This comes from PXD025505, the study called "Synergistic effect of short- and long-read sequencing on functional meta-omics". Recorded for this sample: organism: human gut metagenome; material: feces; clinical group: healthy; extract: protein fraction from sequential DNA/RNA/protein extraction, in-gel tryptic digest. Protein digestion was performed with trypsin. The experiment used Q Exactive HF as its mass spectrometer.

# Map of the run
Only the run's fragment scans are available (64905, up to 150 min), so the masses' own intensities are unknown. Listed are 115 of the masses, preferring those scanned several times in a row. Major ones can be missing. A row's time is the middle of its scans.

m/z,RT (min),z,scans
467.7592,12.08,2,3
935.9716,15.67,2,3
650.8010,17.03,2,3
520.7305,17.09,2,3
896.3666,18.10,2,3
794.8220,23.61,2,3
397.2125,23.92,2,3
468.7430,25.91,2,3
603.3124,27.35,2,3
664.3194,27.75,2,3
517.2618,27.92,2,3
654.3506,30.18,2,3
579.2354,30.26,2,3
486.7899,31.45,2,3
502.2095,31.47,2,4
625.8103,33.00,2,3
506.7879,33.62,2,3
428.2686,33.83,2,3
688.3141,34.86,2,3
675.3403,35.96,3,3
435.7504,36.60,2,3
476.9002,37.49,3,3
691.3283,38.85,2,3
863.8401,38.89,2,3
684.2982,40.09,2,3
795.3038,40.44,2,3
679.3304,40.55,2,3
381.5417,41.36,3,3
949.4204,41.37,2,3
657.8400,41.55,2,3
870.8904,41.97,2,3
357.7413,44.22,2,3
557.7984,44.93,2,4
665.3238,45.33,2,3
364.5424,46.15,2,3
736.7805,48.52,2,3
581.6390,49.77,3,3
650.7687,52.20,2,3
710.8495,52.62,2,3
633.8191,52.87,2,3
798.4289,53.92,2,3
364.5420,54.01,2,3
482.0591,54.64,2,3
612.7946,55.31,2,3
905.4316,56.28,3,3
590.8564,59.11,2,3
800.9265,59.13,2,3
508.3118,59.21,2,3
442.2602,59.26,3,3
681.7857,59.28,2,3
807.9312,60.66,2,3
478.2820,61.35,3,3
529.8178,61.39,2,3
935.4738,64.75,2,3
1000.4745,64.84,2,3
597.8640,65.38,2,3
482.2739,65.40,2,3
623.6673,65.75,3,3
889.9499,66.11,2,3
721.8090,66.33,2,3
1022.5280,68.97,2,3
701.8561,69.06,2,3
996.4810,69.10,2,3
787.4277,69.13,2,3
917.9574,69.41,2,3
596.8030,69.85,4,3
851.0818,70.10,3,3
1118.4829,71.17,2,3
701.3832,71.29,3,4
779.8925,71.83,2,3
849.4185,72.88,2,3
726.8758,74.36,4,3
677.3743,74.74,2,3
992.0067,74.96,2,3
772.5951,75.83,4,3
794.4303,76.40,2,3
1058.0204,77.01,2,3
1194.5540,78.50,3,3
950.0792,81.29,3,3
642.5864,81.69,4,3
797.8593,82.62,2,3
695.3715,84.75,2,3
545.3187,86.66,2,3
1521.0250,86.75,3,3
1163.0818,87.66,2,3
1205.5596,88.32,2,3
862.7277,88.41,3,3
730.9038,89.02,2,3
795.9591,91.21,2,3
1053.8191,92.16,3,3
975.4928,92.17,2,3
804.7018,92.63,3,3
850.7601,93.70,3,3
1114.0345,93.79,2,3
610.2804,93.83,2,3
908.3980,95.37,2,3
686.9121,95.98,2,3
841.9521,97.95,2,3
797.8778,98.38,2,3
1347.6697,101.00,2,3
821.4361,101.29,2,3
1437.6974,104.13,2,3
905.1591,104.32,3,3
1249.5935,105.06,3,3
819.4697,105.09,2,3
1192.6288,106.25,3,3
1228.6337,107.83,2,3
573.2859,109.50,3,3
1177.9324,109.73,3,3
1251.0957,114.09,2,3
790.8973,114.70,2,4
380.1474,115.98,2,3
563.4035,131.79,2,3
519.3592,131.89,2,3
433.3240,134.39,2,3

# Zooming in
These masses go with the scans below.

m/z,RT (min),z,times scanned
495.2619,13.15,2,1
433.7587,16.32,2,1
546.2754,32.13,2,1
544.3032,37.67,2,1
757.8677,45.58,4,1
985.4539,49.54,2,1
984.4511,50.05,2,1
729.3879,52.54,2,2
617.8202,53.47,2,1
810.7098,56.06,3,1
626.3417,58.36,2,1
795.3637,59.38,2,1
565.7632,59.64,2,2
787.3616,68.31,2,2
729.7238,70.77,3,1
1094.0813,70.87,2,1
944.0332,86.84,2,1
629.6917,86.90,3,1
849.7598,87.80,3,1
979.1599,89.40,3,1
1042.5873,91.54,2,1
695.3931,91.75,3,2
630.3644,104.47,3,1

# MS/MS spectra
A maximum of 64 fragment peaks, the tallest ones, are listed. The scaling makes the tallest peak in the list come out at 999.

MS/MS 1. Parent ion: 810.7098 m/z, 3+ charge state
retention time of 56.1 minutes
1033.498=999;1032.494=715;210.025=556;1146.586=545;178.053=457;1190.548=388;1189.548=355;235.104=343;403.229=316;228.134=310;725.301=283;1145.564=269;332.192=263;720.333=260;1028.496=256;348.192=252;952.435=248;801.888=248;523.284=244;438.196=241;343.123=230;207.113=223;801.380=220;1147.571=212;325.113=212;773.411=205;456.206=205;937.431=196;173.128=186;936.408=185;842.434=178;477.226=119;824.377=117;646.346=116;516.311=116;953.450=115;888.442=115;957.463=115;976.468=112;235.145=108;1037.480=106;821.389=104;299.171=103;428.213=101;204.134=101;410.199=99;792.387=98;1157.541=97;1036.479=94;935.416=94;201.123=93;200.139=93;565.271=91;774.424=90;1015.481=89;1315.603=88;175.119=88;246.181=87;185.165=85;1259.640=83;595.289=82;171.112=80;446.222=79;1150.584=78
Ion assignments: y2 246.181, y4 523.284, y7 842.434, y8 957.463, y9 1028.496, y10 1157.541, y12 1315.603, b2 228.134, b5 565.271, b6 725.301, b7 824.377, b8 952.435, a2 200.139
Best match: NIHEAC(+57.02)VQYGTEADGYVNYVK - 99%

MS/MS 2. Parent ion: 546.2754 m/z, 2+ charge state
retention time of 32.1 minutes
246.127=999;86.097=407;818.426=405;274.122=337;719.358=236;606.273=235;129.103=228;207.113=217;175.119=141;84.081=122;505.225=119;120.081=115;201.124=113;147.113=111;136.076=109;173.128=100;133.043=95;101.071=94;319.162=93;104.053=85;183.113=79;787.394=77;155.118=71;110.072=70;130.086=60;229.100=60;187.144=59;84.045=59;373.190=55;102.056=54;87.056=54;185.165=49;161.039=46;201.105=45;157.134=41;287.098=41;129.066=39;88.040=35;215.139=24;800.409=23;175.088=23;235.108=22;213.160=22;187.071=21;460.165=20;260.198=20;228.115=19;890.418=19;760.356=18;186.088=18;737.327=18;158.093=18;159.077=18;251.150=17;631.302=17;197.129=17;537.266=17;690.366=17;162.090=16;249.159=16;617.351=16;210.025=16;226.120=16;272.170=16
Ion assignments: y1 147.113, y3 319.162, y5 505.225, y6 606.273, y7 719.358, y8 818.426, b2 274.122, b3 373.190, y1-H2O 129.103, y1-NH3 130.086, y8-H2O 800.409, a1 133.043, a2 246.127, prec-H2O^2+ 537.266, internal TG 159.077, internal IV-CO 185.165, internal GE 187.071, internal LT-CO 187.144, internal LT-H2O 197.129, internal IV 213.160, internal LT 215.139, immonium E-H2O 84.045, immonium K-NH3 84.081, immonium L/I 86.097, immonium D 88.040, immonium E 102.056
Best match: C(+57.02)IVLTGEGDK - 99%

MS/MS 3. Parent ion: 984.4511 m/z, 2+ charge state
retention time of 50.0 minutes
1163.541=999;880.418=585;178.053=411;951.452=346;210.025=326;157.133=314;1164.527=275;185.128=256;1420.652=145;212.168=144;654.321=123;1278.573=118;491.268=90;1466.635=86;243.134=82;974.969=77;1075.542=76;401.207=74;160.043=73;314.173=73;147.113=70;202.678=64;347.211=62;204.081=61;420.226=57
Ion assignments: y1 147.113, y3 420.226, y4 491.268, y5 654.321, y7 880.418, y8 951.452, y10 1163.541, y11 1278.573, y13 1466.635, b2 185.128, b3 314.173, b4 401.207, a2 157.133, internal LE 243.134
Best match: ALESTSTDPN(+0.98)APEYAC(+57.02)IK - 98%

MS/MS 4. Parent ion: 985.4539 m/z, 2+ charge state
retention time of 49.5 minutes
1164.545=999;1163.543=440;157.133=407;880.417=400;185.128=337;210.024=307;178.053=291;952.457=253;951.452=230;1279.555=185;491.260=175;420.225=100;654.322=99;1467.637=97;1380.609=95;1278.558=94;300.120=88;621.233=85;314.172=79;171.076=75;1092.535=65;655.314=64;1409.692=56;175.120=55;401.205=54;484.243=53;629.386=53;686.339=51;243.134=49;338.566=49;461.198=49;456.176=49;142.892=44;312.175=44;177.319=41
Ion assignments: y3 420.225, y4 491.260, y5 654.322, y7 880.417, y8 951.452, y10 1163.543, y11 1278.558, b2 185.128, b3 314.172, b4 401.205, b5-H2O 484.243, a2 157.133, internal LE 243.134, internal APEY 461.198, internal PEYAC(+57.02) 621.233, y8 iso1 952.457, y10 iso1 1164.545, y11 iso1 1279.555
Best match: ALESTSTDPN(+0.98)APEYAC(+57.02)IK isolated at M+2 - 90%

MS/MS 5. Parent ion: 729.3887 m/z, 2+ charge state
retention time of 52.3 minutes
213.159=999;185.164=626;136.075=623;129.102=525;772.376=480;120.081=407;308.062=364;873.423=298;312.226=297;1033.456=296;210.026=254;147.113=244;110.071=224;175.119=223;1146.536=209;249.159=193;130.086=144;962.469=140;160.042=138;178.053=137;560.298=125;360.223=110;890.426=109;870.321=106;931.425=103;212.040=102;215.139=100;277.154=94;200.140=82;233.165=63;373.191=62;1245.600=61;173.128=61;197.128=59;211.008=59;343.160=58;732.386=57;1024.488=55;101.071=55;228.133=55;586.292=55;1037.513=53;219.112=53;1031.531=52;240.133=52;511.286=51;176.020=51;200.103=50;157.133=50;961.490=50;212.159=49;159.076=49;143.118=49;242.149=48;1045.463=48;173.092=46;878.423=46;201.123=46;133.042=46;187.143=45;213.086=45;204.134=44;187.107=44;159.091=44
Ion assignments: y1 147.113, y4 360.223, y6 560.298, y8 772.376, y9 873.423, y10 1033.456, y11 1146.536, y12 1245.600, b2 213.159, b3 312.226, y1-H2O 129.102, y1-NH3 130.086, y2-NH3 201.123, a2 185.164, internal PD 213.086, internal AEAA 343.160, immonium C(cam) 133.042
Best match: VLVLC(+57.02)TPDAEAAAK - 99%

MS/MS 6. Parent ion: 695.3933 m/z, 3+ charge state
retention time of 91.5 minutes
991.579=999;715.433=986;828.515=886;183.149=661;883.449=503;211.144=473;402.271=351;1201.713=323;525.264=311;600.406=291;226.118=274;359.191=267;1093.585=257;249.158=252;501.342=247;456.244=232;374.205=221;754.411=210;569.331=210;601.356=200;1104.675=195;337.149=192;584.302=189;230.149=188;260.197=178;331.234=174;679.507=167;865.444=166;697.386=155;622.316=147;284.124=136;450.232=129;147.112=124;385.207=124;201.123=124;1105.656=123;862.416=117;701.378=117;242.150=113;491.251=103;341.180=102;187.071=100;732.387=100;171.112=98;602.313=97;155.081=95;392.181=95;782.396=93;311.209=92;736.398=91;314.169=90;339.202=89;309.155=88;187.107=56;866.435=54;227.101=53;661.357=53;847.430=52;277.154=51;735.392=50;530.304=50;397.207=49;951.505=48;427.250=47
Ion assignments: y1 147.112, y2 260.197, y3 331.234, y4 402.271, y5 501.342, y6 600.406, y7 715.433, y8 828.515, y9 991.579, y11 1201.713, y11^2+ 601.356, b2 230.149, b3 359.191, b4 456.244, b6 584.302, b7 697.386, b8 754.411, b9 883.449, b11 1093.585, b3-H2O 341.180, b8-H2O 736.398, b9-H2O 865.444, internal PG 155.081, internal LG 171.112, internal PL-CO 183.149, internal GE 187.071, internal PL 211.144, internal PGA 226.118, internal EP 227.101, internal GAL 242.150, internal LY-CO 249.158, internal LY 277.154, internal EPG 284.124, internal DVV 314.169, internal PGAL 339.202, internal PLY 374.205, internal DVVA 385.207, internal YLD 392.181, internal LGEP 397.207, internal LDVV 427.250, internal YLDV 491.251, internal PGALGE 525.264, internal PLYLD 602.313
Best match: TKEPGALGEPLYLDVVAALK - 99%

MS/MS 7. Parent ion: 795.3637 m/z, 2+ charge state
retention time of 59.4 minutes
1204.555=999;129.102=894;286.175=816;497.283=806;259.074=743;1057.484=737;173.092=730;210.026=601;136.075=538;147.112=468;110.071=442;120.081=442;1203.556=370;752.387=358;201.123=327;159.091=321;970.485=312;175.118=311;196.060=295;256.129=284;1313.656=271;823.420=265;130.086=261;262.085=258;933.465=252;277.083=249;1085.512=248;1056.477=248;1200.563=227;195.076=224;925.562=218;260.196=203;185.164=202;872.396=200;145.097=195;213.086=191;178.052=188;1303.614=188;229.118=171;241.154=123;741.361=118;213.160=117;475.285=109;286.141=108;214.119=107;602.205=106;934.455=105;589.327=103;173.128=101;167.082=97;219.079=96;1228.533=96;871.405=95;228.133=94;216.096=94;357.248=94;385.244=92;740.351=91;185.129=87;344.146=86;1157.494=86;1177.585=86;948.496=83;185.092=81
Ion assignments: y1 147.112, y2 260.196, y4 475.285, y5 589.327, y6 752.387, y7 823.420, y8 970.485, y9 1085.512, y10 1200.563, y11 1313.656, b2 277.083, y1-H2O 129.102, y1-NH3 130.086, b2-CH4SO 213.086, b2-H2O 259.074, b5-H2O 602.205, internal LDD 344.146, immonium F 120.081, immonium Y 136.075
Best match: EM(+15.99)LDDFAYNSQLK - 99%
Probably co-isolated: TALVFGQMNEPPGAR [z=2] - b2 173.092, y1 175.118, b3 286.175, b4 385.244, y5 497.283, y8 871.405, y10 1056.477, y11 1203.556

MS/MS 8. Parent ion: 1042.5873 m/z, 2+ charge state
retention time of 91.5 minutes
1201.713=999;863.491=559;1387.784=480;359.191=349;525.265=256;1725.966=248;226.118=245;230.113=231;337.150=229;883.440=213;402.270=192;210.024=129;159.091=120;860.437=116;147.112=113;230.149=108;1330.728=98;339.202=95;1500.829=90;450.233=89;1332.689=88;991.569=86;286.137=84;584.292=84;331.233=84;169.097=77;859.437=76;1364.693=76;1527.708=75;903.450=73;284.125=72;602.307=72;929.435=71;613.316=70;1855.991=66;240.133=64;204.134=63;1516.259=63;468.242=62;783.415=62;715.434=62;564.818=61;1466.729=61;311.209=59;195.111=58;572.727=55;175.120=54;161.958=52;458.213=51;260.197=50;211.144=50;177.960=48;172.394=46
The same neutral mass as scan 6, in a different charge state and at about the same time. Shared peaks include that scan's b9, y1, y2, y3, y4, y7, y9 and y11.
Ion assignments: y1 147.112, y2 260.197, y3 331.233, y4 402.270, y7 715.434, y9 991.569, y11 1201.713, y13 1387.784, y17 1725.966, y17^2+ 863.491, b2 230.149, b3 359.191, b9 883.440, b14-H2O 1466.729, b15-H2O^2+ 783.415, internal PL 211.144, internal PGA 226.118, internal EPG 284.125, internal PGAL 339.202, internal PGALGE 525.265
Best match: TKEPGALGEPLYLDVVAALK - 99%

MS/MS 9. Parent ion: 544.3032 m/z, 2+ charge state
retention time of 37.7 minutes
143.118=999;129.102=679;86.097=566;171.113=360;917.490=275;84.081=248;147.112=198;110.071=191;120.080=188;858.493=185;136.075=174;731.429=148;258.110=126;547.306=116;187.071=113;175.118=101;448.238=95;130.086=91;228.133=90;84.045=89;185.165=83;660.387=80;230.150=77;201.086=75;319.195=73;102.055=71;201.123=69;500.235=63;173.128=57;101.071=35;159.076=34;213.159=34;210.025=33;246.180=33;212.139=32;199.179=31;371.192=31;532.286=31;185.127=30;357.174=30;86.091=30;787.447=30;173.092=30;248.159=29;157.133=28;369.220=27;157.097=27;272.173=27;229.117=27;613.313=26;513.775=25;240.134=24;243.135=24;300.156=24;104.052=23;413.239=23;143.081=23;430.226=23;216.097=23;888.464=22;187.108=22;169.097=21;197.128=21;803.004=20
Ion assignments: y1 147.112, y2 248.159, y3 319.195, y4 448.238, y5 547.306, y6 660.387, y7 731.429, y9 917.490, b2 171.113, b3 228.133, b4 357.174, y1-H2O 129.102, y1-NH3 130.086, y2-H2O 230.150, y4-H2O 430.226, a2 143.118, internal VG 157.097, internal AI-CO 157.133, internal GE-CO 159.076, internal AT 173.092, internal AI 185.127, internal IV-CO 185.165, internal GE 187.071, internal EA 201.086, internal VE-CO 201.123, internal IV 213.159, internal VE 229.117, internal GEA 258.110, internal VEA 300.156, internal GEAI 371.192, internal EAIV 413.239, immonium E-H2O 84.045, immonium K-NH3 84.081, immonium L/I 86.097, immonium E 102.055
Best match: AVGEAIVEATK - 99%

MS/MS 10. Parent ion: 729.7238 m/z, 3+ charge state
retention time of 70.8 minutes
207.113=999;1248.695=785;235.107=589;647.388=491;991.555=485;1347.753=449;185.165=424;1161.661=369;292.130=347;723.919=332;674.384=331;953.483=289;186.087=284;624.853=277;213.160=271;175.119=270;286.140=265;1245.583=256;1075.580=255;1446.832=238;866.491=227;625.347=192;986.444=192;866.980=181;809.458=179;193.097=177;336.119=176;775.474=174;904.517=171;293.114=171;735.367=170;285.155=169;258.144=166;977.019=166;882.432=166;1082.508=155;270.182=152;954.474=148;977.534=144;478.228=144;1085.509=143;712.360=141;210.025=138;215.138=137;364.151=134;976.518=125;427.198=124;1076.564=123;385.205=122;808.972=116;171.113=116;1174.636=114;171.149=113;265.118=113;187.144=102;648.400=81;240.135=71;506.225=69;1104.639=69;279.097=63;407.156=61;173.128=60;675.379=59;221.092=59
Ion assignments: y1 175.119, y5 647.388, y6 775.474, y7 904.517, y8 991.555, y9 1104.639, y10 1161.661, y11 1248.695, y11^2+ 624.853, y12 1347.753, y12^2+ 674.384, y13 1446.832, y13^2+ 723.919, y15^2+ 808.972, y16^2+ 866.491, y18^2+ 976.518, b2 235.107, b3 292.130, b11 1082.508, a2 207.113, internal GI 171.113, internal IV-CO 185.165, internal GY-CO 193.097, internal IV 213.160, internal GY 221.092, internal EK-H2O 240.135, internal EK 258.144, internal GIV 270.182, internal YD 279.097, internal DGI 286.140, internal GYD 336.119, internal DGIV 385.205, internal AGYD 407.156, y18^2+ iso1 977.019
Best match: YAGYDGIVVSGISEKPVYLR isolated at M+1 - 99%

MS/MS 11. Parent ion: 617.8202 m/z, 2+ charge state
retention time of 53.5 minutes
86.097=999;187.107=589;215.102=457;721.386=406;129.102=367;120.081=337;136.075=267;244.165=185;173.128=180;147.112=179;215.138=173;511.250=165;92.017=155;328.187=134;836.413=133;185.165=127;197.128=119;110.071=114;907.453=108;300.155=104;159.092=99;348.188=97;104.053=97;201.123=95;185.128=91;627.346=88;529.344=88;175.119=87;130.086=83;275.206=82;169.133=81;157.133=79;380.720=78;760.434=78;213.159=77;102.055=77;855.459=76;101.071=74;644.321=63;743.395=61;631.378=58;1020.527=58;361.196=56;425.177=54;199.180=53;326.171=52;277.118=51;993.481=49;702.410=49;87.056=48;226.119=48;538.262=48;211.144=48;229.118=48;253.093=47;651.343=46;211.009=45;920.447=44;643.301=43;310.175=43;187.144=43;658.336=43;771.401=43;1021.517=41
Ion assignments: y1 147.112, y3 348.188, y4 511.250, y6 721.386, y6^2+ 361.196, y7 836.413, y8 907.453, y9 1020.527, b2 215.102, b3 328.187, y1-H2O 129.102, y1-NH3 130.086, b3-H2O 310.175, a2 187.107, internal LA-CO 157.133, internal LA 185.128, internal VL-CO 185.165, internal PI 211.144, internal VL 213.159, internal LAD 300.155, internal DPI 326.171, immonium L/I 86.097, immonium N 87.056, immonium Y 136.075
Best match: DVLADPIYNSK - 99%

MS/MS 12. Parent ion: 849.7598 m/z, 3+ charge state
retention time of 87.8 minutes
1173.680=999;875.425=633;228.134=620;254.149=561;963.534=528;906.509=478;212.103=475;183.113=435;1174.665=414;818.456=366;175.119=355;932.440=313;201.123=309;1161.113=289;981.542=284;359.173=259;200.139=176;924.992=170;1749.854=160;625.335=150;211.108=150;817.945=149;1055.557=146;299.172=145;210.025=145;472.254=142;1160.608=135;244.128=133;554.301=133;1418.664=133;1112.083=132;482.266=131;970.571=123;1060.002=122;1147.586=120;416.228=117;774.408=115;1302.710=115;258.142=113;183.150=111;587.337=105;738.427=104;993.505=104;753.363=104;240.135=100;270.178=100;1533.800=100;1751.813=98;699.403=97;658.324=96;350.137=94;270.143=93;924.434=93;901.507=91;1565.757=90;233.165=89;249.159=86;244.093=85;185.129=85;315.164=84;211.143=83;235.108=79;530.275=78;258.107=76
Ion assignments: y12 1418.664, y13 1565.757, y15 1749.854, y15^2+ 875.425, y16^2+ 932.440, b2 201.123, b10 981.542, y2-H2O 200.139, y3-NH3 315.164, b2-H2O 183.113, b3-H2O 254.149, b10-H2O 963.534, internal TAA 244.128, internal ALN 299.172
Best match: VTAALNLNPSFFDDHLTMNLNAK isolated at M+1 - 45% / VTAALN(+0.98)LNPSFFDDHLTMNLNAK - 15%

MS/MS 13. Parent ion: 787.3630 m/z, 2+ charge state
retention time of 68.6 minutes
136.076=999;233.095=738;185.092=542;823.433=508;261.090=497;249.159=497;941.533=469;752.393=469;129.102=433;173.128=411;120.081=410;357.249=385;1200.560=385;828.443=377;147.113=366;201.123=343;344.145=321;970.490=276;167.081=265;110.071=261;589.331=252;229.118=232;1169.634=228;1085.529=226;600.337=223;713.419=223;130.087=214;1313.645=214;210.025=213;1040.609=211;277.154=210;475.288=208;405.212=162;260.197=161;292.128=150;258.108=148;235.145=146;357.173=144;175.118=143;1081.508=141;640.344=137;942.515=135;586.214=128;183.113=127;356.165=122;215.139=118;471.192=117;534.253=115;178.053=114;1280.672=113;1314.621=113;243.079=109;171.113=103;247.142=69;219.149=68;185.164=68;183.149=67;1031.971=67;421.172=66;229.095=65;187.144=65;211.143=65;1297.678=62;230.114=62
Compared with scan 7, the neutral mass is about 16.00 Da lighter. Shared peaks include that scan's y4, y5, y6, y7, y8, y9, y10 and y11. Shifted by that mass: scan 7's b2 to 261.090.
Ion assignments: y1 147.113, y2 260.197, y4 475.288, y5 589.331, y6 752.393, y7 823.433, y8 970.490, y9 1085.529, y10 1200.560, y11 1313.645, b2 261.090, y1-H2O 129.102, y1-NH3 130.087, b2-H2O 243.079, b3-H2O 356.165, b4-H2O 471.192, b5-H2O 586.214, a2 233.095, internal LD-CO 201.123, internal LD 229.118, internal LDD 344.145, immonium F 120.081, immonium Y 136.076
Best match: EMLDDFAYNSQLK - 99%

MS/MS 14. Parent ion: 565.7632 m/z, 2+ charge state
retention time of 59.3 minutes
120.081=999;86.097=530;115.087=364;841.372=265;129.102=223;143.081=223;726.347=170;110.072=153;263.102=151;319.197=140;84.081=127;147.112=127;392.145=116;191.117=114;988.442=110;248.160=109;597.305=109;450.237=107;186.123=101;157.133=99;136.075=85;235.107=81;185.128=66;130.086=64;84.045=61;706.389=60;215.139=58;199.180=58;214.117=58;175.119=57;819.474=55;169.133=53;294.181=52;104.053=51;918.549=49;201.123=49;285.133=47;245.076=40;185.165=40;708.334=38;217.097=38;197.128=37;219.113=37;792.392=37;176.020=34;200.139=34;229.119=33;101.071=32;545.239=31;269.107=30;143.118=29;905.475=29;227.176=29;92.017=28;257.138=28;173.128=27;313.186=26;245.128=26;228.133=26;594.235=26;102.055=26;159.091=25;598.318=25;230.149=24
Ion assignments: y1 147.112, y2 248.160, y3 319.197, y4 450.237, y5 597.305, y6 726.347, y7 841.372, y8 988.442, b2 143.081, y1-H2O 129.102, y1-NH3 130.086, y2-H2O 230.149, y6-H2O 708.334, a2 115.087, internal AF-CO 191.117, internal AF 219.113, internal FD-CO 235.107, internal DE 245.076, internal FD 263.102, internal FDE 392.145, immonium E-H2O 84.045, immonium K-NH3 84.081, immonium E 102.055, immonium M 104.053, immonium F 120.081
Best match: AAFDEFMATK - 99%

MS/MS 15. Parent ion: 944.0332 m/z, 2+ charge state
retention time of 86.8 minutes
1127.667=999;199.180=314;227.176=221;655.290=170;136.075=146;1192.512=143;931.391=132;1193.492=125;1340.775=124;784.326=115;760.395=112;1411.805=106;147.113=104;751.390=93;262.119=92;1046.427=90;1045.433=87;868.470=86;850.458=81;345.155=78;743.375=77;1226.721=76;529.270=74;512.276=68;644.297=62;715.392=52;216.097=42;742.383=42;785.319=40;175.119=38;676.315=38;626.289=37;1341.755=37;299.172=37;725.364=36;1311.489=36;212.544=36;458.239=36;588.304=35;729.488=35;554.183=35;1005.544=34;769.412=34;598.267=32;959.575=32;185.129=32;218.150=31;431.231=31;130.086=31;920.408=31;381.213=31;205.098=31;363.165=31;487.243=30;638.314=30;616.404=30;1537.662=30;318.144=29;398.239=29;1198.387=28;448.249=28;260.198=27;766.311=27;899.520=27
Ion assignments: y1 147.113, y2 260.198, y6 616.404, y7 729.488, y9 959.575, y11 1127.667, y12 1226.721, y13 1340.775, y14 1411.805, b2 205.098, b3 262.119, b4 363.165, b8 760.395, y1-NH3 130.086, b4-H2O 345.155, b5-H2O 458.239, b6-H2O 529.270, b7-NH3 644.297, b8-H2O 742.383, b8-NH3 743.375, internal LA 185.129, internal GGT 216.097, internal LAN 299.172, internal LANV 398.239
Best match: FGGTLANVPATELGSIVIK - 99%

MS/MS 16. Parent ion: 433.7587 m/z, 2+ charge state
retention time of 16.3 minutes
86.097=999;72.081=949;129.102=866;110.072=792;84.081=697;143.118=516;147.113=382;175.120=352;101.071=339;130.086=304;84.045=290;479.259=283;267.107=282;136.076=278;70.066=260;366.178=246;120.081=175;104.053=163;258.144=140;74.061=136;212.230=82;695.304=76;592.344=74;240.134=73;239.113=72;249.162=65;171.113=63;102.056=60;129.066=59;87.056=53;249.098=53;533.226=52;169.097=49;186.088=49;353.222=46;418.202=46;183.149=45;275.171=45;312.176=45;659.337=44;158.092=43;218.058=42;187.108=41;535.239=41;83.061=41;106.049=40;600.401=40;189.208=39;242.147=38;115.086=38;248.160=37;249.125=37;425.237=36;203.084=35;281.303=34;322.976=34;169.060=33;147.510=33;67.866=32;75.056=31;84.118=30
Ion assignments: y1 147.113, y2 275.171, y5 600.401, b2 267.107, b3 366.178, b4 479.259, b4^2+ 240.134, b5 592.344, y1-H2O 129.102, y1-NH3 130.086, y2-NH3 258.144, b2-H2O 249.098, a2 239.113, prec-NH3^2+ 425.237, immonium V 72.081, immonium E-H2O 84.045, immonium K-NH3 84.081, immonium L/I 86.097, immonium Q 101.071, immonium E 102.056, immonium H 110.072
Best match: HEVILQK - 35%

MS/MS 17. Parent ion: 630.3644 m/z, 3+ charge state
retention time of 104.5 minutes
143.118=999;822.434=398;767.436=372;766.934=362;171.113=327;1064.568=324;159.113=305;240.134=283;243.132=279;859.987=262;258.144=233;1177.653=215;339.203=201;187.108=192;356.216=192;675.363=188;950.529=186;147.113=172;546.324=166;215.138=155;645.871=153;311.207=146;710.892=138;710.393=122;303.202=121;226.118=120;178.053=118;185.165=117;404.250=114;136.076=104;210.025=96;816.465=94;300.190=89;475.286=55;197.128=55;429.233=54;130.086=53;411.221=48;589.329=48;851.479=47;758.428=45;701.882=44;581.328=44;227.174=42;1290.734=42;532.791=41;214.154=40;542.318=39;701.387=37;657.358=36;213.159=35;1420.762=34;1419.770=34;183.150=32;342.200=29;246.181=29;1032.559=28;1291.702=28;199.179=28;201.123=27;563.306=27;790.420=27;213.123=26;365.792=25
Ion assignments: y1 147.113, y2 246.181, y3 303.202, y4 404.250, y5 475.286, y9 950.529, y10 1064.568, y10^2+ 532.791, y11 1177.653, y11^2+ 589.329, y12 1290.734, y12^2+ 645.871, y13 1419.770, y13^2+ 710.393, y14^2+ 766.934, y15^2+ 816.465, y16^2+ 859.987, b2 171.113, b3 258.144, y1-NH3 130.086, y13-H2O^2+ 701.387, y13-NH3^2+ 701.882, y14-NH3^2+ 758.428, y16-NH3^2+ 851.479, b3-H2O 240.134, b4-H2O 339.203, b6-H2O 581.328, a2 143.118, internal SV-CO 159.113, internal VL-CO 185.165, internal SV 187.108, internal LI-CO 199.179, internal LS 201.123, internal VL 213.159, internal LE-CO 215.138, internal LI 227.174, internal LE 243.132, internal LSV 300.190, internal VLE 342.200, internal LEL 356.216, internal SVLE 429.233, y13^2+ iso1 710.892, y14^2+ iso1 767.436, y13 iso1 1420.762
Best match: GLSVLELINAFEKATGVK - 99%

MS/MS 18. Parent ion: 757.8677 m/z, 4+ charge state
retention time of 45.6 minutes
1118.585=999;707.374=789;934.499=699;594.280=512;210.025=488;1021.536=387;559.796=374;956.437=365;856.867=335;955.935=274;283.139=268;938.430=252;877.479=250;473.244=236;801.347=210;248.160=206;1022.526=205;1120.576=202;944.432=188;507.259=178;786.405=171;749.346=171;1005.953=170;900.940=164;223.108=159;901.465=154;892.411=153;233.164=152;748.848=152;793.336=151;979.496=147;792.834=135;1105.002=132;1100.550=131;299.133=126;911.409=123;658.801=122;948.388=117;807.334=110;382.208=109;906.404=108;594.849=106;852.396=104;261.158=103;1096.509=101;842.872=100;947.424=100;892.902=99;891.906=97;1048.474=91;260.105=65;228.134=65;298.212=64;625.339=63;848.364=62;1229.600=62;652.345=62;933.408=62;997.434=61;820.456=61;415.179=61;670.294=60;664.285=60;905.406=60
Ion assignments: y2 248.160, y4 507.259, y6 707.374, y7 820.456, y8 877.479, y9 934.499, y10 1021.536, y11 1118.585, y11^2+ 559.796, b3 298.212, b7 852.396, b15^2+ 891.906, b16^2+ 955.935, b20^2+ 1105.002, b16-NH3^2+ 947.424, internal QV 228.134, internal VC(+57.02) 260.105, internal PGQ 283.139, internal PSGG 299.133, internal PGQV 382.208, b15^2+ iso1 892.411, b16^2+ iso1 956.437
Best match: VVVC(+57.02)QEHSC(+57.02)KPGQVC(+71.04)QPSGGILSC(+57.02)VTK - 65%

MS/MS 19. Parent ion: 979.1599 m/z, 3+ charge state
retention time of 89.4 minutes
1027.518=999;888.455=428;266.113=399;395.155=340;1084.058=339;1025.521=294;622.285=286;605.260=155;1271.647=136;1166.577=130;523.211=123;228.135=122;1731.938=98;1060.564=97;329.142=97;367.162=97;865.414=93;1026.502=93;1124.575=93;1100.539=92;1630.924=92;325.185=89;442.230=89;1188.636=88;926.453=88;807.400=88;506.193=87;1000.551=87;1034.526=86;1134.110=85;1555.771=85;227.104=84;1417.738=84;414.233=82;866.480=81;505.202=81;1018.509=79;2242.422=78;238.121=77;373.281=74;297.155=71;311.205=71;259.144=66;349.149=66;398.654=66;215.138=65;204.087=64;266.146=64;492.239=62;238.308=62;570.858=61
Ion assignments: -
Best match: no confident match

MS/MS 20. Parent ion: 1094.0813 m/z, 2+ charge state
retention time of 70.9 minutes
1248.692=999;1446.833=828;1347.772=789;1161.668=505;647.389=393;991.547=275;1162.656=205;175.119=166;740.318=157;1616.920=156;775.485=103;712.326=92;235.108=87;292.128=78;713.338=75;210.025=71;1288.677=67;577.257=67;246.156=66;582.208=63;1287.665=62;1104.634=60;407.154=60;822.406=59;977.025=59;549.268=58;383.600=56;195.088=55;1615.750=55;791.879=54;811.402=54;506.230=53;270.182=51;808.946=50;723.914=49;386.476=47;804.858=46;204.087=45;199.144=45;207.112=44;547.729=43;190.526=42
Ion assignments: y1 175.119, y5 647.389, y6 775.485, y8 991.547, y9 1104.634, y10 1161.668, y11 1248.692, y12 1347.772, y13 1446.833, y13^2+ 723.914, y15 1616.920, b2 235.108, b3 292.128, b7 740.318, a2 207.112, a7 712.326, internal VV 199.144, internal GIV 270.182, internal AGYD 407.154
Best match: YAGYDGIVVSGISEKPVYLR isolated at M+1 - 99%

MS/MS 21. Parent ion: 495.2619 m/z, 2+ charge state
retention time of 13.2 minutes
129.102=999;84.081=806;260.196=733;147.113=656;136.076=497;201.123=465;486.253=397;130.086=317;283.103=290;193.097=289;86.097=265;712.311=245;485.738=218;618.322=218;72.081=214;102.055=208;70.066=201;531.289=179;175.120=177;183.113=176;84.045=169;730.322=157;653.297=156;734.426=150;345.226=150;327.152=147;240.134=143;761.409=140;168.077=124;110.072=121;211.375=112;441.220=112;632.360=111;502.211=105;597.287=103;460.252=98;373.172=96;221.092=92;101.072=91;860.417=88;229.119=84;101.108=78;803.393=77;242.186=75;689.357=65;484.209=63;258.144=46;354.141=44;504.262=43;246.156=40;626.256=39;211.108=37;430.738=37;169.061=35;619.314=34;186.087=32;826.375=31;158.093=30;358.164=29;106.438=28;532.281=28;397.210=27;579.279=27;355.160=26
Ion assignments: y1 147.113, y2 260.196, y4 504.262, y5 632.360, y6 761.409, y7^2+ 430.738, b2 229.119, b3 358.164, b4 486.253, b6 730.322, y1-H2O 129.102, y1-NH3 130.086, y2-H2O 242.186, b2-H2O 211.108, b5-H2O 597.287, b6-H2O 712.311, b7-NH3 826.375, a1 102.055, a2 201.123, internal KED-H2O 355.160, internal KED 373.172, internal EKED 502.211, immonium V 72.081, immonium E-H2O 84.045, immonium K-NH3 84.081, immonium L/I 86.097, immonium K 101.108
Best match: EVEKEDIK - 90%

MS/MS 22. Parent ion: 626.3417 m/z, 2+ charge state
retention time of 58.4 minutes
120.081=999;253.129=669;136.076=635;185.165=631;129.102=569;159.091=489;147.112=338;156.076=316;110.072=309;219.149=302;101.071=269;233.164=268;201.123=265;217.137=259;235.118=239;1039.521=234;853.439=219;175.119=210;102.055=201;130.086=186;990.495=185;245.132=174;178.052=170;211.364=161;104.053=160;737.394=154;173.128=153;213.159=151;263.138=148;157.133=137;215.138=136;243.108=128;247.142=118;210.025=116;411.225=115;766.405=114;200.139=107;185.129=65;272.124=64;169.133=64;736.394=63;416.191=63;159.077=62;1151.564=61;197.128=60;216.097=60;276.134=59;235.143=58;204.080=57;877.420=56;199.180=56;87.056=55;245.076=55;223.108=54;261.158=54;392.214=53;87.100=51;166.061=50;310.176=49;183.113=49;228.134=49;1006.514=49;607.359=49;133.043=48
Ion assignments: y1 147.112, y2 310.176, y3 411.225, y6 766.405, y7 853.439, y8 1039.521, b2 213.159, y1-H2O 129.102, y1-NH3 130.086, a2 185.165, immonium N 87.056, immonium Q 101.071, immonium Y 136.076, immonium W 159.091
Best match: LVWSNQLTYK - 99%

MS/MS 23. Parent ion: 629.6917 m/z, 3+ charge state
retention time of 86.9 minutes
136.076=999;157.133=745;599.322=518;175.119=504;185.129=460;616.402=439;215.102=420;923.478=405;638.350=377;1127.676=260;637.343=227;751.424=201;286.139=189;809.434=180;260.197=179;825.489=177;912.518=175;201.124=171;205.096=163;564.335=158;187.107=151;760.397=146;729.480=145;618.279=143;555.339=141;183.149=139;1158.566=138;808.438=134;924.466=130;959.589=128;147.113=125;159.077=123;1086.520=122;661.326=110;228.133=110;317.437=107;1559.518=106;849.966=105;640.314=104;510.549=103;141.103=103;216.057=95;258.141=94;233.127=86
Same neutral mass as scan 15, at another charge and at about the same time. The peaks in common include scan 15's b2, b8, y1, y2, y6, y7 and y11.
Ion assignments: y1 147.113, y2 260.197, y6 616.402, y7 729.480, y11 1127.676, y11^2+ 564.335, b2 205.096, b7 661.326, b8 760.397, b12 1158.566, y11-H2O^2+ 555.339
Best match: FGGTLANVPATELGSIVIK - 90%

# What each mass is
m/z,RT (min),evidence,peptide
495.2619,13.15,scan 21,EVEKEDIK
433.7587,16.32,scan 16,HEVILQK (only a guess)
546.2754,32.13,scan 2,C(+57.02)IVLTGEGDK
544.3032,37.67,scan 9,AVGEAIVEATK
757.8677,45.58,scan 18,VVVC(+57.02)QEHSC(+57.02)KPGQVC(+71.04)QPSGGILSC(+57.02)VTK (uncertain)
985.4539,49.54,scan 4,ALESTSTDPN(+0.98)APEYAC(+57.02)IK isolated at M+2
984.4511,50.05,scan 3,ALESTSTDPN(+0.98)APEYAC(+57.02)IK
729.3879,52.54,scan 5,VLVLC(+57.02)TPDAEAAAK
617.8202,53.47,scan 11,DVLADPIYNSK
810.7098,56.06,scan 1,NIHEAC(+57.02)VQYGTEADGYVNYVK
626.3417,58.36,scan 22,LVWSNQLTYK
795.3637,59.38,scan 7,EM(+15.99)LDDFAYNSQLK
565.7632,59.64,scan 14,AAFDEFMATK
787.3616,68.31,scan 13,EMLDDFAYNSQLK
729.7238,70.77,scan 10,YAGYDGIVVSGISEKPVYLR isolated at M+1
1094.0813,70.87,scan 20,YAGYDGIVVSGISEKPVYLR isolated at M+1
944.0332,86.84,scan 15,FGGTLANVPATELGSIVIK
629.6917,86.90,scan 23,FGGTLANVPATELGSIVIK
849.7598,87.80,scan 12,VTAALNLNPSFFDDHLTMNLNAK isolated at M+1 (only a guess)
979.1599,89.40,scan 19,unknown
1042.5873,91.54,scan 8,TKEPGALGEPLYLDVVAALK
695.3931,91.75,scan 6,TKEPGALGEPLYLDVVAALK
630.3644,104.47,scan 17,GLSVLELINAFEKATGVK